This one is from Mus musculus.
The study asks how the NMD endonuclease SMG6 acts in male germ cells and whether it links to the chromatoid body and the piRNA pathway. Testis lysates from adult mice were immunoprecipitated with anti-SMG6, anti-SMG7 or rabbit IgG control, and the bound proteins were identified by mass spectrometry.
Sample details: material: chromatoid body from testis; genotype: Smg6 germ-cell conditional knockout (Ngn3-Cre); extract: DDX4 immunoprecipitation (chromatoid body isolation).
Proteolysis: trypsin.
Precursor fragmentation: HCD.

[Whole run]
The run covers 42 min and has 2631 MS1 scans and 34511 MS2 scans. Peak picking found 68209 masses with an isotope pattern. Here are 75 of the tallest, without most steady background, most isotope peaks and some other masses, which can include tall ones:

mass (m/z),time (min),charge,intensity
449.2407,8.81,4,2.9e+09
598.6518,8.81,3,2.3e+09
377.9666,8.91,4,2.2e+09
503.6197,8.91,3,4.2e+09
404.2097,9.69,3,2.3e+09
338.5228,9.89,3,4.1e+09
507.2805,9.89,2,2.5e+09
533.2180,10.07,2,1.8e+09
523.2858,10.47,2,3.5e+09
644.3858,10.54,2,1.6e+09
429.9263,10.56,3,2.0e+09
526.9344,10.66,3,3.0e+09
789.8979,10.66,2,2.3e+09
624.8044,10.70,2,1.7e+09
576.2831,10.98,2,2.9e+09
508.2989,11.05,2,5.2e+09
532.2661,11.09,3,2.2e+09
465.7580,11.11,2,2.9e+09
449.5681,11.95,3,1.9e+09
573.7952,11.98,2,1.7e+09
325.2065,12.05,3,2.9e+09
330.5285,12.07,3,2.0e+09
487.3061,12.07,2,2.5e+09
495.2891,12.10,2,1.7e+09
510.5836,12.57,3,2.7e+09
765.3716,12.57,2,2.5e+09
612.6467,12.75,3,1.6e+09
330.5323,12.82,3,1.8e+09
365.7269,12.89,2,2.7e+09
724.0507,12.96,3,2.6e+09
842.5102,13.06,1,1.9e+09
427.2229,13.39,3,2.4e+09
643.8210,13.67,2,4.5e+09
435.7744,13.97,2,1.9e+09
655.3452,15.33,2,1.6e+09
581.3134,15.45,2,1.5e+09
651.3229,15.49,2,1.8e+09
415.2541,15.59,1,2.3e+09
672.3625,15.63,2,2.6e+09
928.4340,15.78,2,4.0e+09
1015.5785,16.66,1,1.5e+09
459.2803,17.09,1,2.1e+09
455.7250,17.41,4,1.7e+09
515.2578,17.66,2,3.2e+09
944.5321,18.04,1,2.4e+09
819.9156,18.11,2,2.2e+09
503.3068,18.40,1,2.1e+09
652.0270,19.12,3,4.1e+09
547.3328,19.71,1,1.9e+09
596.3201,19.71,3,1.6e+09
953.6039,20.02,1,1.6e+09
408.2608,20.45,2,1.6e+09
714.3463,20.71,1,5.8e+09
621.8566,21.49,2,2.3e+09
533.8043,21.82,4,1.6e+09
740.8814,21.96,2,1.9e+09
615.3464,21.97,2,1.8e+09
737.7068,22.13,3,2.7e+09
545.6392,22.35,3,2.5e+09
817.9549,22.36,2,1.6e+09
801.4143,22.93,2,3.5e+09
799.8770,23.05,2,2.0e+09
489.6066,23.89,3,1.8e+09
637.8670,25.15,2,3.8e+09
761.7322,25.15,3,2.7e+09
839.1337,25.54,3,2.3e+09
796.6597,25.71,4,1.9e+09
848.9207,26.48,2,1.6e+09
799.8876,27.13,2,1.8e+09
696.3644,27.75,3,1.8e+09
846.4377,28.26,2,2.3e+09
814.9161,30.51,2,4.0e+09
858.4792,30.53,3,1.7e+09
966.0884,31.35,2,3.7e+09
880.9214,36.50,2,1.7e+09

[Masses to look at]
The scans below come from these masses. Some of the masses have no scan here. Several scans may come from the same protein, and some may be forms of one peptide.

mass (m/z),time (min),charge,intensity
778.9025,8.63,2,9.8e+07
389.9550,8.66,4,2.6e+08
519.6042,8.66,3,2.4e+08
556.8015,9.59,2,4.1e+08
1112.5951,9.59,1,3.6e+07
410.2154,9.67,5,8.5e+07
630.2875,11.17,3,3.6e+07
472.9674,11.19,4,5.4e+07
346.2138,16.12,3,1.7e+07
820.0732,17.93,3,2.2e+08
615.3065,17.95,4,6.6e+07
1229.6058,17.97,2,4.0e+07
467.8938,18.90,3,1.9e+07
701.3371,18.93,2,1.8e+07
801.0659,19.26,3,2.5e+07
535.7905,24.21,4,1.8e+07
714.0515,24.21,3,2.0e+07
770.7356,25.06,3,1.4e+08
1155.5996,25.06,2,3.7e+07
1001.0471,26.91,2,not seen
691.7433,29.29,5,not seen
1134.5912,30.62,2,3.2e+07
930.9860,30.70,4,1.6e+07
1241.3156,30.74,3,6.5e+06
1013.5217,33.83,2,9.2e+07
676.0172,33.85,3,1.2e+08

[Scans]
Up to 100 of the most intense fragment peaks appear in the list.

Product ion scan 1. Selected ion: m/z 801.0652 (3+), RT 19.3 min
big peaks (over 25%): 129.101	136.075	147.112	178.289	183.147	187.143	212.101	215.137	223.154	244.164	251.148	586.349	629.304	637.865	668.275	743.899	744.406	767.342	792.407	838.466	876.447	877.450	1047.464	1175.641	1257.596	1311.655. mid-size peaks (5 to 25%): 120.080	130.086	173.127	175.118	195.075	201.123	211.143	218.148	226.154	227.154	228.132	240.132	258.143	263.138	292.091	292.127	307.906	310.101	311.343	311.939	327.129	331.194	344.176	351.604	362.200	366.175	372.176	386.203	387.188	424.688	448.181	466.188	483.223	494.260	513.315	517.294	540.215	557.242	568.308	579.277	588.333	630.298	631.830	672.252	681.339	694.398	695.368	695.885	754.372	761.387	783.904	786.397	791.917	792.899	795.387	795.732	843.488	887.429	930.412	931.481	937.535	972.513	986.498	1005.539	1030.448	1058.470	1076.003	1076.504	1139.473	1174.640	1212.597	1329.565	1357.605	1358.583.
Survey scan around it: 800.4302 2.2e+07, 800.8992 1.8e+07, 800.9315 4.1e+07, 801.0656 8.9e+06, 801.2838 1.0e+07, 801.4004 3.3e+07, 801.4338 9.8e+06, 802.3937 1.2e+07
First choice: HIDCAQVYQNEKEVGVALQEK, near certain, 99%
Protein: Aldo-keto reductase family 1 member B1 (Akr1b1, P45376)
Fragment matches: 147.11: y1+ +K, 517.29: y4+ +LQE, 588.33: y5+ +A, 744.41: y7+ +GV, 843.49: y8+ +V, 972.51: y9+ +E, 931.48: y16++, 1076.00: y19++ +DCA, 251.15: b2+ +HI, 366.18: b3+ +D, 540.22: b5+ +CA, 668.28: b6+ +Q, 767.34: b7+ +V, 930.41: b8+ +Y, 1058.47: b9+ +Q, 129.10: y1-H2O+, 130.09: y1-NH3+, 258.14: y2-H2O+, 386.20: y3-H2O+, 387.19: y3-NH3+, 223.15: a2+, 795.39: p-NH3+++, 136.08: Imm-Y, 1076.50: y19++ M+1

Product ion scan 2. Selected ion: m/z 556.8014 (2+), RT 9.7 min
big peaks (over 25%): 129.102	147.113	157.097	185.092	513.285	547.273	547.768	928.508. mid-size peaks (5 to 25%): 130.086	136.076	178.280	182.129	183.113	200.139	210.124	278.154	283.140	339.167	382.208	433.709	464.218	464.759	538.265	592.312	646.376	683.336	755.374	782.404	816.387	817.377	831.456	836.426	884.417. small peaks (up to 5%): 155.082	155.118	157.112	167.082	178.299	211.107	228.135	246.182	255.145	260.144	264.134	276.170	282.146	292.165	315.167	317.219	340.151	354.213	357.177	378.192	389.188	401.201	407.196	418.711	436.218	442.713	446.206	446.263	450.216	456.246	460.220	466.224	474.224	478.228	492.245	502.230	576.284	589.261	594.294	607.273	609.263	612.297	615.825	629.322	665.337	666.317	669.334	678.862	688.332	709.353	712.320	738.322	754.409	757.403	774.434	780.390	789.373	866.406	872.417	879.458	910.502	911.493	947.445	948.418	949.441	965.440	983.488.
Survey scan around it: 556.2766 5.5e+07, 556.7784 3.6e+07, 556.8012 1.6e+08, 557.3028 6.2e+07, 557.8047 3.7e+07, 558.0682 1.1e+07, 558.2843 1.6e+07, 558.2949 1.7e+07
First choice: SPPGQVTEAVK, near certain, 99%
Protein: Aldo-keto reductase family 1 member B1 (Akr1b1, P45376)
Fragment matches: 147.11: y1+ +K, 246.18: y2+ +V, 317.22: y3+ +A, 446.26: y4+ +E, 646.38: y6+ +VT, 774.43: y7+ +Q, 831.46: y8+ +G, 928.51: y9+ +P, 464.76: y9++, 513.29: y10++ +P, 185.09: b2+ +SP, 282.15: b3+ +P, 339.17: b4+ +G, 129.10: y1-H2O+, 130.09: y1-NH3+, 757.40: y7-NH3+, 910.50: y9-H2O+, 911.49: y9-NH3+, 456.25: y9-NH3++, 167.08: b2-H2O+, 264.13: b3-H2O+, 157.10: a2+, 155.08: internal PG, 200.14: internal QV-CO, 228.14: internal QV, 283.14: internal PGQ, 382.21: internal PGQV, 401.20: internal VTEA, 612.30: internal PGQVTE

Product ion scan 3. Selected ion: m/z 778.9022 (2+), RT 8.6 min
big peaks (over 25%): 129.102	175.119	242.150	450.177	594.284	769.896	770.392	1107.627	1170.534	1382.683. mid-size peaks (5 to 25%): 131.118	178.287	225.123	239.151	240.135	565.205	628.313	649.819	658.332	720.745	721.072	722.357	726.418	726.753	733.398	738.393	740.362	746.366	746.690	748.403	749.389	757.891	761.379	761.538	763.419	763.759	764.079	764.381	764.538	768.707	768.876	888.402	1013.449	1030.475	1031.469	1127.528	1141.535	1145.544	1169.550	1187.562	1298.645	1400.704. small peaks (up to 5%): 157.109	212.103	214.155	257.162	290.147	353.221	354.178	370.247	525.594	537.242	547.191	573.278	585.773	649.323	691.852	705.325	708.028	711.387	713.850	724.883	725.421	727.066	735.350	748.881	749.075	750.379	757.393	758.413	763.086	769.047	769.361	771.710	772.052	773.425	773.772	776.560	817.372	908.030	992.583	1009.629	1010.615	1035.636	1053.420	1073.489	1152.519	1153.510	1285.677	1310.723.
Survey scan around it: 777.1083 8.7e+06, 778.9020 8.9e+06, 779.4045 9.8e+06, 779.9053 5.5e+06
First choice: LQKPNAAIRDC(cam)DR, near certain, 99%
Protein: Hsc70-interacting protein (St13, Q99L47)
Fragment matches: 175.12: y1+ +R, 290.15: y2+ +D, 450.18: y3+ +C(cam), 565.21: y4+ +D, 1187.56: y10+, 594.28: y10++, 658.33: y11++ +K, 722.36: y12++ +Q, 242.15: b2+ +LQ, 370.25: b3+ +K, 1107.63: b10+, 1382.68: b12+ +C(cam)D, 691.85: b12++, 157.11: y1-H2O+, 547.19: y4-H2O+, 817.37: y6-NH3+, 888.40: y7-NH3+, 1073.49: y9-NH3+, 537.24: y9-NH3++, 1169.55: y10-H2O+, 1170.53: y10-NH3+, 585.77: y10-NH3++, 1298.65: y11-NH3+, 649.32: y11-H2O++, 649.82: y11-NH3++, 713.85: y12-NH3++, 225.12: b2-NH3+, 353.22: b3-NH3+, 214.16: a2+, 769.90: p-H2O++, 770.39: p-NH3++, 212.10: internal PN, 257.16: internal QK, 354.18: internal PNAA

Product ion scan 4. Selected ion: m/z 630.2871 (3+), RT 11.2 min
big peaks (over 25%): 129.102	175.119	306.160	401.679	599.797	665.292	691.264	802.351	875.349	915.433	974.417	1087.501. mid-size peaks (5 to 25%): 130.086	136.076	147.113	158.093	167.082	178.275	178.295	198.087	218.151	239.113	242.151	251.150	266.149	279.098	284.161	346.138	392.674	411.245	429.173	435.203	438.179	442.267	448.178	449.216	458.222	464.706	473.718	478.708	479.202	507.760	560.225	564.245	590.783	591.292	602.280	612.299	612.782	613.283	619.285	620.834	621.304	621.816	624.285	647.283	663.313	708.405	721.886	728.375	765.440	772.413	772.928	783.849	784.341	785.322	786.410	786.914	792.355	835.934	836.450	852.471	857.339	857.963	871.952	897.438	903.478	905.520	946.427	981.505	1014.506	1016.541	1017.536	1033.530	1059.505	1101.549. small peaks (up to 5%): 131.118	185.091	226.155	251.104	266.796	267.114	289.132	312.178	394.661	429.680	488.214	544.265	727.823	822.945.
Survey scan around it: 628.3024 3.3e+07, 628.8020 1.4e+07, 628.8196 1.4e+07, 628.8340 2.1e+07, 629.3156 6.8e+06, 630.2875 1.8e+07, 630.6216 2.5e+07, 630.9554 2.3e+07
First choice: MC(cam)RQDPSVLHTEEMR, near certain, 99%
Protein: Hsc70-interacting protein (St13, Q99L47)
Fragment matches: 175.12: y1+ +R, 306.16: y2+ +M, 435.20: y3+ +E, 564.25: y4+ +E, 665.29: y5+ +T, 802.35: y6+ +H, 401.68: y6++, 915.43: y7+ +L, 458.22: y7++, 1014.51: y8+ +V, 507.76: y8++, 599.80: y10++ +PS, 448.18: b3+ +MC(cam)R, 691.26: b5+ +QD, 346.14: b5++, 394.66: b6++ +P, 875.35: b7+ +S, 438.18: b7++, 974.42: b8+ +V, 1087.50: b9+ +L, 612.78: b10++ +H, 663.31: b11++ +T, 727.82: b12++ +E, 792.36: b13++ +E, 158.09: y1-NH3+, 289.13: y2-NH3+, 647.28: y5-H2O+, 784.34: y6-H2O+, 785.32: y6-NH3+, 392.67: y6-H2O++, 449.22: y7-H2O++, 857.34: b7-H2O+, 429.17: b7-H2O++, 478.71: b8-H2O++, 479.20: b8-NH3++, 946.43: a8+, 1059.51: a9+, 624.29: p-H2O+++, 167.08: internal PS-H2O, 185.09: internal PS, 239.11: internal HT, 251.15: internal LH, 266.15: internal PSV-H2O, 284.16: internal PSV, 560.23: internal C(cam)RQD, 613.28: b10++ M+1

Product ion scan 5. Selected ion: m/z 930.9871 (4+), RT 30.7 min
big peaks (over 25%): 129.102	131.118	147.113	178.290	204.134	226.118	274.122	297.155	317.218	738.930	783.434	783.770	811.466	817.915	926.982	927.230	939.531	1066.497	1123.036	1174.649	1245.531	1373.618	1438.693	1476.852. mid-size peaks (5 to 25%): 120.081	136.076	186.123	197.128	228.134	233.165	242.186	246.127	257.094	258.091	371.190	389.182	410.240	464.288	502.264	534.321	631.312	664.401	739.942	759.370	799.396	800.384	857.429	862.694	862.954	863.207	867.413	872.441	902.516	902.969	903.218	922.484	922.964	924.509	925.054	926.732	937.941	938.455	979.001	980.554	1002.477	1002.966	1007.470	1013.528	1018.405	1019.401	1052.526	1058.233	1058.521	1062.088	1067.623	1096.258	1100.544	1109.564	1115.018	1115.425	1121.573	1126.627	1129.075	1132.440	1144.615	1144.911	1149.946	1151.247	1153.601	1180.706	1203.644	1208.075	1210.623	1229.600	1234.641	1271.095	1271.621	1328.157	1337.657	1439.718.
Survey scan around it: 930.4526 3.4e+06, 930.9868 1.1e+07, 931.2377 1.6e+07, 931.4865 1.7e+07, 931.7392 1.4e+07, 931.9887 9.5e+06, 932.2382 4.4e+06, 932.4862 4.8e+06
First choice: LC(cam)YNSNHENLKPQYLEQLPAQLKQFSLFLGK, near certain, 99%
Protein: Glutathione S-transferase Mu 5 (Gstm5, P48774)
Fragment matches: 147.11: y1+ +K, 204.13: y2+ +G, 317.22: y3+ +L, 464.29: y4+ +F, 664.40: y6+ +SL, 811.47: y7+ +F, 939.53: y8+ +Q, 1067.62: y9+ +K, 534.32: y9++, 1180.71: y10+ +L, 1476.85: y13+ +PAQ, 738.93: y13++, 980.55: y17++, 1062.09: y18++ +Y, 1174.65: y20++ +PQ, 783.43: y20+++, 1149.95: y29+++, 274.12: b2+ +LC(cam), 1018.41: b8+, 1132.44: b9+ +N, 1245.53: b10+ +L, 1373.62: b11+ +K, 937.94: b15++, 1002.48: b16++ +E, 1066.50: b17++ +Q, 1123.04: b18++ +L, 1271.10: b21++ +PAQ, 129.10: y1-H2O+, 186.12: y2-H2O+, 1115.43: b9-NH3+, 246.13: a2+, 926.73: p-NH3++++, 226.12: internal PQ, 228.13: internal NL, 242.19: internal LK, 297.16: internal PAQ, 371.19: internal LEQ, 389.18: internal PQY, 410.24: internal QLPA, 502.26: internal PQYL, 631.31: internal PQYLE, 759.37: internal PQYLEQ, 120.08: Imm-F, 136.08: Imm-Y, 783.77: y20+++ M+1, 926.98: p-NH3++++ M+1, 927.23: p-NH3++++ M+2, 1019.40: b8+ M+1

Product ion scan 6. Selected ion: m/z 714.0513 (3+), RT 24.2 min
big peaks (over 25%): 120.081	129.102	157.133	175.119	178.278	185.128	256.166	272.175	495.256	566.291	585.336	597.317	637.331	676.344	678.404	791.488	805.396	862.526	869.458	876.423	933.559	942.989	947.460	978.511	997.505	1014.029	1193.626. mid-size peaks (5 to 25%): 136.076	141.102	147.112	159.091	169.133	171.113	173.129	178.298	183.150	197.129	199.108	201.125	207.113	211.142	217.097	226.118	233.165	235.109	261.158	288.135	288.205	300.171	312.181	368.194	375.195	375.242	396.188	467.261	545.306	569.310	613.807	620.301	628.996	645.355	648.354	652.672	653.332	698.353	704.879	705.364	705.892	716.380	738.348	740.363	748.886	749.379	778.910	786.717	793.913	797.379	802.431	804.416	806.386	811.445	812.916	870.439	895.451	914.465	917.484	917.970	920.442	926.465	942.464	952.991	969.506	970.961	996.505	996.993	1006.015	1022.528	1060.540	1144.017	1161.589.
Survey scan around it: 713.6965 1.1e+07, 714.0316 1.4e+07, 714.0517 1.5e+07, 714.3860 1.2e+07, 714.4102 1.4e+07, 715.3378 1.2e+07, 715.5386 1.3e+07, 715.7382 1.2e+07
First choice: IAAFLQSDRFFKMPINNK, near certain, 99%
Protein: Glutathione S-transferase Mu 5 (Gstm5, P48774)
Fragment matches: 147.11: y1+ +K, 261.16: y2+ +N, 375.20: y3+ +N, 585.34: y5+ +PI, 716.38: y6+ +M, 705.36: y11++, 748.89: y12++ +S, 812.92: y13++ +Q, 869.46: y14++ +L, 942.99: y15++ +F, 629.00: y15+++, 978.51: y16++ +A, 652.67: y16+++, 1014.03: y17++ +A, 185.13: b2+ +IA, 256.17: b3+ +A, 129.10: y1-H2O+, 969.51: y16-H2O++, 157.13: a2+, 120.08: Imm-F
Apparently also in the isolation window: FSATEVTNKTLAAEMQELR, 3+, precursor 713.70. Ions: 175.12: y1+, 235.11: b2+, 288.21: y2+, 545.31: y4+, 676.34: y5+, 876.42: y7+, 947.46: y8+, 1060.54: y9+, 1161.59: y10+

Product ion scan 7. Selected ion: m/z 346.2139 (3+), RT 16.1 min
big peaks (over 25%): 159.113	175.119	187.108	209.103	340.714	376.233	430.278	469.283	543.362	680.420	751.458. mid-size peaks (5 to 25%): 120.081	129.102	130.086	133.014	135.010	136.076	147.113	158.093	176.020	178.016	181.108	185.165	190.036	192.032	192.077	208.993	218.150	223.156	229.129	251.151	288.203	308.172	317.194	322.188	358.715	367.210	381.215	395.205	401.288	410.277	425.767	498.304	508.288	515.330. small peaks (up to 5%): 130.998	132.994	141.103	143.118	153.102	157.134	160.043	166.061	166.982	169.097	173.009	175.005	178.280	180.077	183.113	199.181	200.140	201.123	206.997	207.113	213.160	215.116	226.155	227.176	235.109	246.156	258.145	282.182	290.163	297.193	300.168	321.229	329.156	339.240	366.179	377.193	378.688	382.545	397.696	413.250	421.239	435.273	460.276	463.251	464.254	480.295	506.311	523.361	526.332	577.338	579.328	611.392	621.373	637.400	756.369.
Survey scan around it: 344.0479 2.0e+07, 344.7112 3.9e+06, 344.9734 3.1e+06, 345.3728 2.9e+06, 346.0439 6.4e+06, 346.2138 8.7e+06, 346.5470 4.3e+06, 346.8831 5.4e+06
First choice: VSVAHLLAAR, near certain, 99%
Protein: Protein FAM98A (Fam98a, Q3TJZ6)
Fragment matches: 175.12: y1+ +R, 246.16: y2+ +A, 317.19: y3+ +A, 430.28: y4+ +L, 543.36: y5+ +L, 680.42: y6+ +H, 340.71: y6++, 751.46: y7+ +A, 376.23: y7++, 425.77: y8++ +V, 469.28: y9++ +S, 187.11: b2+ +VS, 158.09: y1-NH3+, 229.13: y2-NH3+, 300.17: y3-NH3+, 413.25: y4-NH3+, 526.33: y5-NH3+, 460.28: y9-H2O++, 169.10: b2-H2O+, 159.11: a2+, 181.11: internal AH-CO, 199.18: internal LL-CO, 209.10: internal AH, 223.16: internal HL-CO, 227.18: internal LL, 251.15: internal HL, 258.15: internal SVA, 308.17: internal VAH, 322.19: internal AHL, 395.21: internal SVAH, 435.27: internal AHLL

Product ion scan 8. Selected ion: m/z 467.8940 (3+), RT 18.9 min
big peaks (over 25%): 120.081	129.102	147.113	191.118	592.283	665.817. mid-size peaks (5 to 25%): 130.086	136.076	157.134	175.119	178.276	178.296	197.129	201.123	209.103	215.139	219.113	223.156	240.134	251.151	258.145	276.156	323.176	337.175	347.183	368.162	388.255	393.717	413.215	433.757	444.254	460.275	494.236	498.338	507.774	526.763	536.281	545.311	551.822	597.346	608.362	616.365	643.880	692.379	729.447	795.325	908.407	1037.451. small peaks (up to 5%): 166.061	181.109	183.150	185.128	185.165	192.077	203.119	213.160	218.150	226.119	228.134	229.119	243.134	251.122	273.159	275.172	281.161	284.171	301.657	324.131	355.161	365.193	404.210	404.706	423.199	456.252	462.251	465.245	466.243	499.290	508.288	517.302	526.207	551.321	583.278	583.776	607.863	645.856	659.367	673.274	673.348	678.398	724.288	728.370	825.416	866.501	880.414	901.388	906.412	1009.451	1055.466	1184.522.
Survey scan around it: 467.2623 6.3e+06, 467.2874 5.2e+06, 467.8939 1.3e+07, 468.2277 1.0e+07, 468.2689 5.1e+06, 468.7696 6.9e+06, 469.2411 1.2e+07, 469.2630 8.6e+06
First choice: AFMC(cam)RFEALEK, near certain, 99%
Protein: Glutathione S-transferase Mu 5 (Gstm5, P48774)
Fragment matches: 147.11: y1+ +K, 276.16: y2+ +E, 460.28: y4+ +AL, 526.76: y8++, 592.28: y9++ +M, 665.82: y10++ +F, 219.11: b2+ +AF, 129.10: y1-H2O+, 130.09: y1-NH3+, 258.15: y2-H2O+, 583.28: y9-H2O++, 583.78: y9-NH3++, 191.12: a2+, 157.13: internal AL-CO, 185.13: internal AL, 215.14: internal LE-CO, 243.13: internal LE, 120.08: Imm-F

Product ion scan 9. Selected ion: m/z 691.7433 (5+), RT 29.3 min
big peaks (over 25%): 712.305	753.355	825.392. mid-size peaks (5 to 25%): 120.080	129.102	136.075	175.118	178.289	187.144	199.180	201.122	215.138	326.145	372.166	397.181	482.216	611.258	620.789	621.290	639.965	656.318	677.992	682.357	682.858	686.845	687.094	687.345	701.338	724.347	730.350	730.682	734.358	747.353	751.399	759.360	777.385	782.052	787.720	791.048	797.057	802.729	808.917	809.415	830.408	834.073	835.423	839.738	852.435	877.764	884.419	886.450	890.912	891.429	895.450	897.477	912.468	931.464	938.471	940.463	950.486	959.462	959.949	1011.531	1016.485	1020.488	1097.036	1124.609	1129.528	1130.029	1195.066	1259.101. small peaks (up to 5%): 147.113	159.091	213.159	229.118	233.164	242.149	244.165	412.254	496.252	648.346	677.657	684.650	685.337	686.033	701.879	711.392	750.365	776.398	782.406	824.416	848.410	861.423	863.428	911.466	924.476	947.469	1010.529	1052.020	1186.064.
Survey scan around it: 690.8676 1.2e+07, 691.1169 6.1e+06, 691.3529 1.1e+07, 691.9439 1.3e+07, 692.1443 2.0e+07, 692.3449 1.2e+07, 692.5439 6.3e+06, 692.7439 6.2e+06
First choice: STHAVELAC(cam)RDPSQVEHLASSLQLITEC(cam)FR, near certain, 99%
Protein: Ataxin-10 (Atxn10, P28658)
Fragment matches: 175.12: y1+ +R, 482.22: y3+ +C(cam)F, 611.26: y4+ +E, 712.31: y5+ +T, 825.39: y6+ +I, 938.47: y7+ +L, 777.39: y20+++, 326.15: b3+ +STH, 397.18: b4+ +A, 496.25: b5+ +V, 809.42: b8+ +ELA, 620.79: b11++ +C(cam)RD, 890.91: b16++, 639.97: b17+++ +H, 677.66: b18+++ +L, 701.34: b19+++ +A, 730.35: b20+++ +S, 759.36: b21+++ +S, 1195.07: b22++ +L, 797.06: b22+++, 1259.10: b23++ +Q, 839.74: b23+++, 1129.53: b21-H2O++, 1130.03: b21-NH3++, 1186.06: b22-H2O++, 120.08: Imm-F, 621.29: b11++ M+1, 677.99: b18+++ M+1, 730.68: b20+++ M+1

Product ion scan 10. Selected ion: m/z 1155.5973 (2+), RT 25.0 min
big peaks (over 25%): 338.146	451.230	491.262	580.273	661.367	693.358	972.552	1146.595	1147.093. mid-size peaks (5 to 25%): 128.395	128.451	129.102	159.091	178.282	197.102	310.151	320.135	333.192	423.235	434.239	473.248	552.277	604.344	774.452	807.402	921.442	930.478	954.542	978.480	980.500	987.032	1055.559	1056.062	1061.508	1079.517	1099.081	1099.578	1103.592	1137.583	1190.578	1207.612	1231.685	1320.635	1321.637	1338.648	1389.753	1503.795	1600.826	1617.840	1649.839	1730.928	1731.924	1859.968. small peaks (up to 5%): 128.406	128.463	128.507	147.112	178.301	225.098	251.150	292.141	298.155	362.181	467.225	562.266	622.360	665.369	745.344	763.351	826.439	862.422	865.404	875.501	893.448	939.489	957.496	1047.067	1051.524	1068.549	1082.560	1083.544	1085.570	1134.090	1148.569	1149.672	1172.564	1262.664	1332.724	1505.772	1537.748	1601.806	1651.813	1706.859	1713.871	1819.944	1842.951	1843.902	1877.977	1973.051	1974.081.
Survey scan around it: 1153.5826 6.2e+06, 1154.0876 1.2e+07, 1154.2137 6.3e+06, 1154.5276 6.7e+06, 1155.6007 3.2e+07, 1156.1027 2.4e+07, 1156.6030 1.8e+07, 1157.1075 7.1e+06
First choice: (ac)-ASHLELNNGTKMPTLGLGTWK, near certain, 99%
Protein: Aldo-keto reductase family 1 member B1 (Akr1b1, P45376)
Fragment matches: 147.11: y1+ +K, 333.19: y2+ +W, 434.24: y3+ +T, 491.26: y4+ +G, 604.34: y5+ +L, 661.37: y6+ +G, 774.45: y7+ +L, 875.50: y8+ +T, 972.55: y9+ +P, 1103.59: y10+ +M, 1231.69: y11+ +K, 1332.72: y12+ +T, 1389.75: y13+ +G, 1503.80: y14+ +N, 1617.84: y15+ +N, 1730.93: y16+ +L, 1859.97: y17+ +E, 930.48: y17++, 1973.05: y18+ +L, 987.03: y18++, 1055.56: y19++ +H, 1099.08: y20++ +S, 338.15: b3+ +(ac)-ASH, 451.23: b4+ +L, 580.27: b5+ +E, 693.36: b6+ +L, 807.40: b7+ +N, 921.44: b8+ +N, 1079.52: b10+ +GT, 1207.61: b11+ +K, 1338.65: b12+ +M, 1649.84: b15+ +PTL, 1706.86: b16+ +G, 1819.94: b17+ +L, 1082.56: b20++ +GTW, 129.10: y1-H2O+, 473.25: y4-H2O+, 954.54: y9-H2O+, 1085.57: y10-H2O+, 1600.83: y15-NH3+, 1842.95: y17-NH3+, 320.14: b3-H2O+, 562.27: b5-H2O+, 1061.51: b10-H2O+, 1190.58: b11-NH3+, 1320.64: b12-H2O+, 1321.64: b12-NH3+, 980.50: b19-H2O++, 310.15: a3+, 423.24: a4+, 552.28: a5+, 893.45: a8+, 1051.52: a10+, 1146.60: p-H2O++, 1147.09: p-NH3++, 197.10: internal SH-CO, 225.10: internal SH, 251.15: internal HL, 467.23: internal SHLE, 159.09: Imm-W, 1056.06: y19++ M+1, 1099.58: y20++ M+1, 1731.92: y16+ M+1

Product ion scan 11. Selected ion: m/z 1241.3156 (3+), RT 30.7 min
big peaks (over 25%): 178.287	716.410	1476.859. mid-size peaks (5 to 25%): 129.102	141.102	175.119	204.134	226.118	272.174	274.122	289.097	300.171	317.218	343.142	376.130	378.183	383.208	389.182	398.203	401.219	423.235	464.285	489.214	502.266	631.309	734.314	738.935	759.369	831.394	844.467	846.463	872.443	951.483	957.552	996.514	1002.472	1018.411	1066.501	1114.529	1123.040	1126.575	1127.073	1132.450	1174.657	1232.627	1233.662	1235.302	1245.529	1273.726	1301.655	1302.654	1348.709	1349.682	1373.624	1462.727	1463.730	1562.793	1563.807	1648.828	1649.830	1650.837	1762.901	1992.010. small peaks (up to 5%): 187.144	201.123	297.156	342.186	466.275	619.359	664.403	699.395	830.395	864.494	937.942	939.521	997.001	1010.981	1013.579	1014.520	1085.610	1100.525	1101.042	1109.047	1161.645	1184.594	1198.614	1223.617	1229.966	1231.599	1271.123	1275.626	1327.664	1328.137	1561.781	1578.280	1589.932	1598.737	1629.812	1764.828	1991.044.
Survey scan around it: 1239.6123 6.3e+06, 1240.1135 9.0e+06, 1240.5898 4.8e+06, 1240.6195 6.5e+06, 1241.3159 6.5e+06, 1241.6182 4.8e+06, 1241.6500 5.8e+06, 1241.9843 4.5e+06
First choice: LC(cam)YNSNHENLKPQYLEQLPAQLKQFSLFLGK selected as M+1, near certain, 99%
Protein: Glutathione S-transferase Mu 5 (Gstm5, P48774)
Fragment matches: 204.13: y2+ +GK, 317.22: y3+ +L, 464.29: y4+ +F, 664.40: y6+ +SL, 939.52: y8+ +QF, 1476.86: y13+, 738.94: y13++, 1589.93: y14+ +L, 1174.66: y20++, 274.12: b2+ +LC(cam), 1018.41: b8+, 1132.45: b9+ +N, 1245.53: b10+ +L, 1373.62: b11+ +K, 1598.74: b13+ +PQ, 937.94: b15++ +YL, 1002.47: b16++ +E, 1066.50: b17++ +Q, 1123.04: b18++ +L, 1271.12: b21++ +PAQ, 1327.66: b22++ +L, 129.10: y1-H2O+, 1114.53: b18-NH3++, 1235.30: p-NH3+++, 297.16: internal PAQ, 389.18: internal PQY, 502.27: internal PQYL, 631.31: internal PQYLE, 759.37: internal PQYLEQ

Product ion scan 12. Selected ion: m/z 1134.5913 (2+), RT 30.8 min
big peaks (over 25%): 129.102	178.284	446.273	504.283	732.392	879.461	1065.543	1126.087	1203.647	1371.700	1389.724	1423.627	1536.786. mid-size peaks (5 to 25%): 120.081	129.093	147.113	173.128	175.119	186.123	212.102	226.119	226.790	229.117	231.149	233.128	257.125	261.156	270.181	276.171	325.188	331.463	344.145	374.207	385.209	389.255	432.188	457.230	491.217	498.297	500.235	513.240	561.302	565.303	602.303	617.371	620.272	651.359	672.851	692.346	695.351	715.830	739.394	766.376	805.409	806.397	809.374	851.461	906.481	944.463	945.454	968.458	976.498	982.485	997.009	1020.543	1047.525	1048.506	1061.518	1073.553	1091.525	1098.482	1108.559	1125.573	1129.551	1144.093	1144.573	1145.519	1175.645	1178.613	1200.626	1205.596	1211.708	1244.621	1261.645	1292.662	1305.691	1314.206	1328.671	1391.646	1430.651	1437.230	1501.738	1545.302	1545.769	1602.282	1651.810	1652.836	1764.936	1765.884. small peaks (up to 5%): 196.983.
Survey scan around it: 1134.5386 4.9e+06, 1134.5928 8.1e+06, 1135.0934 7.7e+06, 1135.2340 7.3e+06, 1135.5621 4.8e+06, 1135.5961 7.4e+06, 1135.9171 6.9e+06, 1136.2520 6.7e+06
First choice: FKLDLDFPNLPYLMDGKNK, near certain, 99%
Protein: Glutathione S-transferase Mu 5 (Gstm5, P48774)
Fragment matches: 147.11: y1+ +K, 261.16: y2+ +N, 446.27: y4+ +GK, 561.30: y5+ +D, 692.35: y6+ +M, 805.41: y7+ +L, 1065.54: y9+ +PY, 1178.61: y10+ +L, 1292.66: y11+ +N, 1389.72: y12+ +P, 695.35: y12++, 1536.79: y13+ +F, 1651.81: y14+ +D, 997.01: y17++ +LDL, 276.17: b2+ +FK, 389.26: b3+ +L, 504.28: b4+ +D, 617.37: b5+ +L, 732.39: b6+ +D, 879.46: b7+ +F, 976.50: b8+ +P, 1203.65: b10+ +NL, 1061.52: b18++, 129.10: y1-H2O+, 1047.53: y9-H2O+, 1048.51: y9-NH3+, 1371.70: y12-H2O+, 851.46: a7+, 1175.65: a10+, 1125.57: p-H2O++, 1126.09: p-NH3++, 186.12: internal GK, 212.10: internal PN, 229.12: internal LD, 325.19: internal PNL, 344.15: internal DLD, 374.21: internal LPY, 432.19: internal MDGK, 457.23: internal LDLD, 491.22: internal DLDF, 620.27: internal PYLMD, 120.08: Imm-F

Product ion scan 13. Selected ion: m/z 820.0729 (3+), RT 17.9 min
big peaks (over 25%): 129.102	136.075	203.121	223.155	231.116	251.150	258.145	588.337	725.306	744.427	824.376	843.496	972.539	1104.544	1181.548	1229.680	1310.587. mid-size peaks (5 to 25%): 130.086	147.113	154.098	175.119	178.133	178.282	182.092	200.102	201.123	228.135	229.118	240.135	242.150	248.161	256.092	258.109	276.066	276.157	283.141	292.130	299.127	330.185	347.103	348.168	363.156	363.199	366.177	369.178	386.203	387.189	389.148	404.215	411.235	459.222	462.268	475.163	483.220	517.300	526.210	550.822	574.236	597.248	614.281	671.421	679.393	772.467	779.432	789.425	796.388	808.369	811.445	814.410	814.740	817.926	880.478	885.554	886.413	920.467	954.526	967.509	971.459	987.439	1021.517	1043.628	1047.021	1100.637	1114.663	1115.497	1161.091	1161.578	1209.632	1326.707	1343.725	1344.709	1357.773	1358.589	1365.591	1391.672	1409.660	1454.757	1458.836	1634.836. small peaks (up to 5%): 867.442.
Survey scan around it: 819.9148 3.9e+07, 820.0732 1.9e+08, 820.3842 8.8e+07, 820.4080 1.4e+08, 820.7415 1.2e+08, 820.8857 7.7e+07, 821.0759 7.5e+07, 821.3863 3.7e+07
Compared with scan 1, the neutral mass is about 57.02 Da heavier. The peaks in common include scan 1's b2+, b3+, y1+, y4+, y5+ and y8+. Shifted by that mass: scan 1's b5+ to 597.25, b6+ to 725.31, b7+ to 824.38, b8+ to 987.44, b9+ to 1115.50.
First choice: HIDC(cam)AQVYQNEKEVGVALQEK, near certain, 99%
Protein: Aldo-keto reductase family 1 member B1 (Akr1b1, P45376)
Fragment matches: 147.11: y1+ +K, 276.16: y2+ +E, 404.22: y3+ +Q, 517.30: y4+ +L, 588.34: y5+ +A, 744.43: y7+ +GV, 843.50: y8+ +V, 972.54: y9+ +E, 1100.64: y10+ +K, 550.82: y10++, 1229.68: y11+ +E, 1343.73: y12+ +N, 1634.84: y14+ +YQ, 817.93: y14++, 1047.02: y18++, 1104.54: y19++ +D, 1161.09: y20++ +I, 251.15: b2+ +HI, 366.18: b3+ +D, 526.21: b4+ +C(cam), 597.25: b5+ +A, 299.13: b5++, 725.31: b6+ +Q, 363.16: b6++, 824.38: b7+ +V, 987.44: b8+ +Y, 1115.50: b9+ +Q, 1358.59: b11+ +NE, 808.37: b13++ +KE, 886.41: b15++ +VG, 971.46: b17++ +VA, 129.10: y1-H2O+, 130.09: y1-NH3+, 258.15: y2-H2O+, 386.20: y3-H2O+, 387.19: y3-NH3+, 954.53: y9-H2O+, 1326.71: y12-NH3+, 1454.76: y13-NH3+, 348.17: b3-H2O+, 223.16: a2+, 814.41: p-NH3+++, 200.10: internal AQ, 201.12: internal ID-CO, 228.14: internal QV, 229.12: internal ID, 242.15: internal LQ, 258.11: internal QE, 276.07: internal DC(cam), 292.13: internal YQ, 347.10: internal DC(cam)A, 389.15: internal IDC(cam), 475.16: internal DC(cam)AQ, 136.08: Imm-Y, 814.74: p-NH3+++ M+1
Apparently also in the isolation window: MVVEC(cam)TMNNVVSTR, 2+, precursor 820.38. Ions: 175.12: y1+, 231.12: b2+, 330.19: b3+, 363.20: y3+, 462.27: y4+, 789.43: y7+, 920.47: y8+, 1021.52: y9+, 1181.55: y10+, 1310.59: y11+, 1409.66: y12+

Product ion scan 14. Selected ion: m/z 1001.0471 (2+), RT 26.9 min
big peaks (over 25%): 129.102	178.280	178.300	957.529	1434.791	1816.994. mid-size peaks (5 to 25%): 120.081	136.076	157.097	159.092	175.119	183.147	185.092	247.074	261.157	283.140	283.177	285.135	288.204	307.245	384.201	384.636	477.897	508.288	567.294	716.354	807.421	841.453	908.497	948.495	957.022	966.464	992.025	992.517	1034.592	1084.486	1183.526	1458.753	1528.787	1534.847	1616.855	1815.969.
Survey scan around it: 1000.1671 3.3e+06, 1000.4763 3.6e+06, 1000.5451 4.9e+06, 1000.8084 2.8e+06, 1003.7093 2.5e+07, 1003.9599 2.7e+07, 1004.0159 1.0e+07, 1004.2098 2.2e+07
First choice: SPPGQVTEAVKVAIDLGYR selected as M+1, very likely, 90%
Protein: Aldo-keto reductase family 1 member B1 (Akr1b1, P45376)
Fragment matches: 175.12: y1+ +R, 508.29: y4+ +LGY, 807.42: y7+ +AID, 1034.59: y9+ +KV, 1434.79: y13+, 1815.97: y17+, 908.50: y17++, 957.02: y18++ +P, 185.09: b2+ +SP, 157.10: a2+, 992.03: p-NH3++, 283.14: internal PGQ, 136.08: Imm-Y, 957.53: y18++ M+1

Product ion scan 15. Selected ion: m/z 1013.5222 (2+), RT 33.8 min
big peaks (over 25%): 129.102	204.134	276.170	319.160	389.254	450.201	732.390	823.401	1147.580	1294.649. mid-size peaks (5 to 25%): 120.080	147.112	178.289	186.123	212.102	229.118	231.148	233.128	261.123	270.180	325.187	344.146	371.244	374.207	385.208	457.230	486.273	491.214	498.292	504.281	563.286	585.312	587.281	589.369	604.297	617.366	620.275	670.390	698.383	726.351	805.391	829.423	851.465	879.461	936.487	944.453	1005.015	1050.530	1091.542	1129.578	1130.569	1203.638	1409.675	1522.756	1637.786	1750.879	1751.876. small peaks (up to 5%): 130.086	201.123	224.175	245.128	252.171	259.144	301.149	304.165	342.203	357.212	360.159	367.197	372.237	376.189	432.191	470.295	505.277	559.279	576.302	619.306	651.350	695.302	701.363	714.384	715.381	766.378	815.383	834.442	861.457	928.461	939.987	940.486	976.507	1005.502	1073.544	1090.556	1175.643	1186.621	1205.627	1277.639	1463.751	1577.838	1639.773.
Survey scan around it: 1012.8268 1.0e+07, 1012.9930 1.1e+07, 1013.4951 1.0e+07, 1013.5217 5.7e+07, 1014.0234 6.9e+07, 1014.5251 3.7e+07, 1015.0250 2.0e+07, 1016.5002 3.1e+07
Compared with scan 12, this peptide measures about 242.14 Da lighter. Recurring here: scan 12's b3+, b4+, b5+, b6+, b7+, b8+, b10+ and y1+. Moved by the same mass: scan 12's y4+ to 204.13 (y2+ here), y5+ to 319.16 (y3+ here), y6+ to 450.20 (y4+ here), y9+ to 823.40 (y7+ here), y10+ to 936.49 (y8+ here).
First choice: FKLDLDFPNLPYLMDGK, near certain, 99%
Protein: Glutathione S-transferase Mu 5 (Gstm5, P48774)
Fragment matches: 147.11: y1+ +K, 204.13: y2+ +G, 319.16: y3+ +D, 450.20: y4+ +M, 563.29: y5+ +L, 726.35: y6+ +Y, 823.40: y7+ +P, 936.49: y8+ +L, 1050.53: y9+ +N, 1147.58: y10+ +P, 1294.65: y11+ +F, 1409.68: y12+ +D, 1522.76: y13+ +L, 1637.79: y14+ +D, 1750.88: y15+ +L, 939.99: y16++ +K, 276.17: b2+ +FK, 389.25: b3+ +L, 504.28: b4+ +D, 617.37: b5+ +L, 732.39: b6+ +D, 879.46: b7+ +F, 976.51: b8+ +P, 1090.56: b9+ +N, 1203.64: b10+ +L, 1463.75: b12+ +PY, 129.10: y1-H2O+, 130.09: y1-NH3+, 186.12: y2-H2O+, 301.15: y3-H2O+, 432.19: y4-H2O+, 805.39: y7-H2O+, 1129.58: y10-H2O+, 259.14: b2-NH3+, 371.24: b3-H2O+, 486.27: b4-H2O+, 714.38: b6-H2O+, 861.46: b7-H2O+, 1186.62: b10-NH3+, 589.37: a5+, 851.47: a7+, 1175.64: a10+, 1005.02: p-NH3++, 201.12: internal LD-CO, 212.10: internal PN, 229.12: internal LD, 233.13: internal PY-CO, 245.13: internal FP, 261.12: internal PY, 325.19: internal PNL, 342.20: internal LDL, 344.15: internal DLD, 357.21: internal KLD, 360.16: internal LMD, 374.21: internal LPY, 376.19: internal LDF, 457.23: internal LDLD, 470.30: internal KLDL, 491.21: internal DLDF, 620.28: internal PYLMD, 698.38: internal PNLPYL, 120.08: Imm-F, 940.49: y16++ M+1, 1751.88: y15+ M+1

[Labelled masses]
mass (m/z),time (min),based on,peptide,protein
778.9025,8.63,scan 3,LQKPNAAIRDC(cam)DR,St13
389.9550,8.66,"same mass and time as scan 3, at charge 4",LQKPNAAIRDC(cam)DR,St13
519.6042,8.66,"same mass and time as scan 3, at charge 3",LQKPNAAIRDC(cam)DR,St13
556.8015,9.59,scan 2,SPPGQVTEAVK,Akr1b1
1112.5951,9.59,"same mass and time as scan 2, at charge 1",SPPGQVTEAVK,Akr1b1
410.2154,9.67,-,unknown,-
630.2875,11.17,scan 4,MC(cam)RQDPSVLHTEEMR,St13
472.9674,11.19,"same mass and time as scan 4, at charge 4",MC(cam)RQDPSVLHTEEMR,St13
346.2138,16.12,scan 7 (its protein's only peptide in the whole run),VSVAHLLAAR,Fam98a (rests on one peptide)
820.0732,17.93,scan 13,HIDC(cam)AQVYQNEKEVGVALQEK,Akr1b1
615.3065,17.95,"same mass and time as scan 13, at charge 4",HIDC(cam)AQVYQNEKEVGVALQEK,Akr1b1
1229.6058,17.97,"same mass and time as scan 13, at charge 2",HIDC(cam)AQVYQNEKEVGVALQEK,Akr1b1
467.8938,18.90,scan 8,AFMC(cam)RFEALEK,Gstm5
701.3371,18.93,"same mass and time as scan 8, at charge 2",AFMC(cam)RFEALEK,Gstm5
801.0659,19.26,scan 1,HIDCAQVYQNEKEVGVALQEK,Akr1b1
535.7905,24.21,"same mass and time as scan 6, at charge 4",IAAFLQSDRFFKMPINNK,Gstm5
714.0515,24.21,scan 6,IAAFLQSDRFFKMPINNK,Gstm5
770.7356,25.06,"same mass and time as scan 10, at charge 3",(ac)-ASHLELNNGTKMPTLGLGTWK,Akr1b1
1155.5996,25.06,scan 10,(ac)-ASHLELNNGTKMPTLGLGTWK,Akr1b1
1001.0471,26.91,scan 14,SPPGQVTEAVKVAIDLGYR selected as M+1,Akr1b1
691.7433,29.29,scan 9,STHAVELAC(cam)RDPSQVEHLASSLQLITEC(cam)FR,Atxn10
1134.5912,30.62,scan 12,FKLDLDFPNLPYLMDGKNK,Gstm5
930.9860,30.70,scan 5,LC(cam)YNSNHENLKPQYLEQLPAQLKQFSLFLGK,Gstm5
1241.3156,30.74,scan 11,LC(cam)YNSNHENLKPQYLEQLPAQLKQFSLFLGK selected as M+1,Gstm5
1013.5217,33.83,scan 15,FKLDLDFPNLPYLMDGK,Gstm5
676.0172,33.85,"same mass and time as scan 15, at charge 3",FKLDLDFPNLPYLMDGK,Gstm5

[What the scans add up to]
- Scans 1, 2, 10, 13 and 14: 4 peptides of Aldo-keto reductase family 1 member B1 (Akr1b1, P45376). These scans cover residues 2-62 of its 316 residues.
- Scans 3 and 4: 2 peptides of Hsc70-interacting protein (St13, Q99L47). These scans cover residues 15-29 and 160-172 of its 371 residues.
- Scans 5, 6, 8, 11, 12 and 15: 5 peptides of Glutathione S-transferase Mu 5 (Gstm5, P48774). These scans cover residues 54-72, 117-147 and 186-214 of its 224 residues.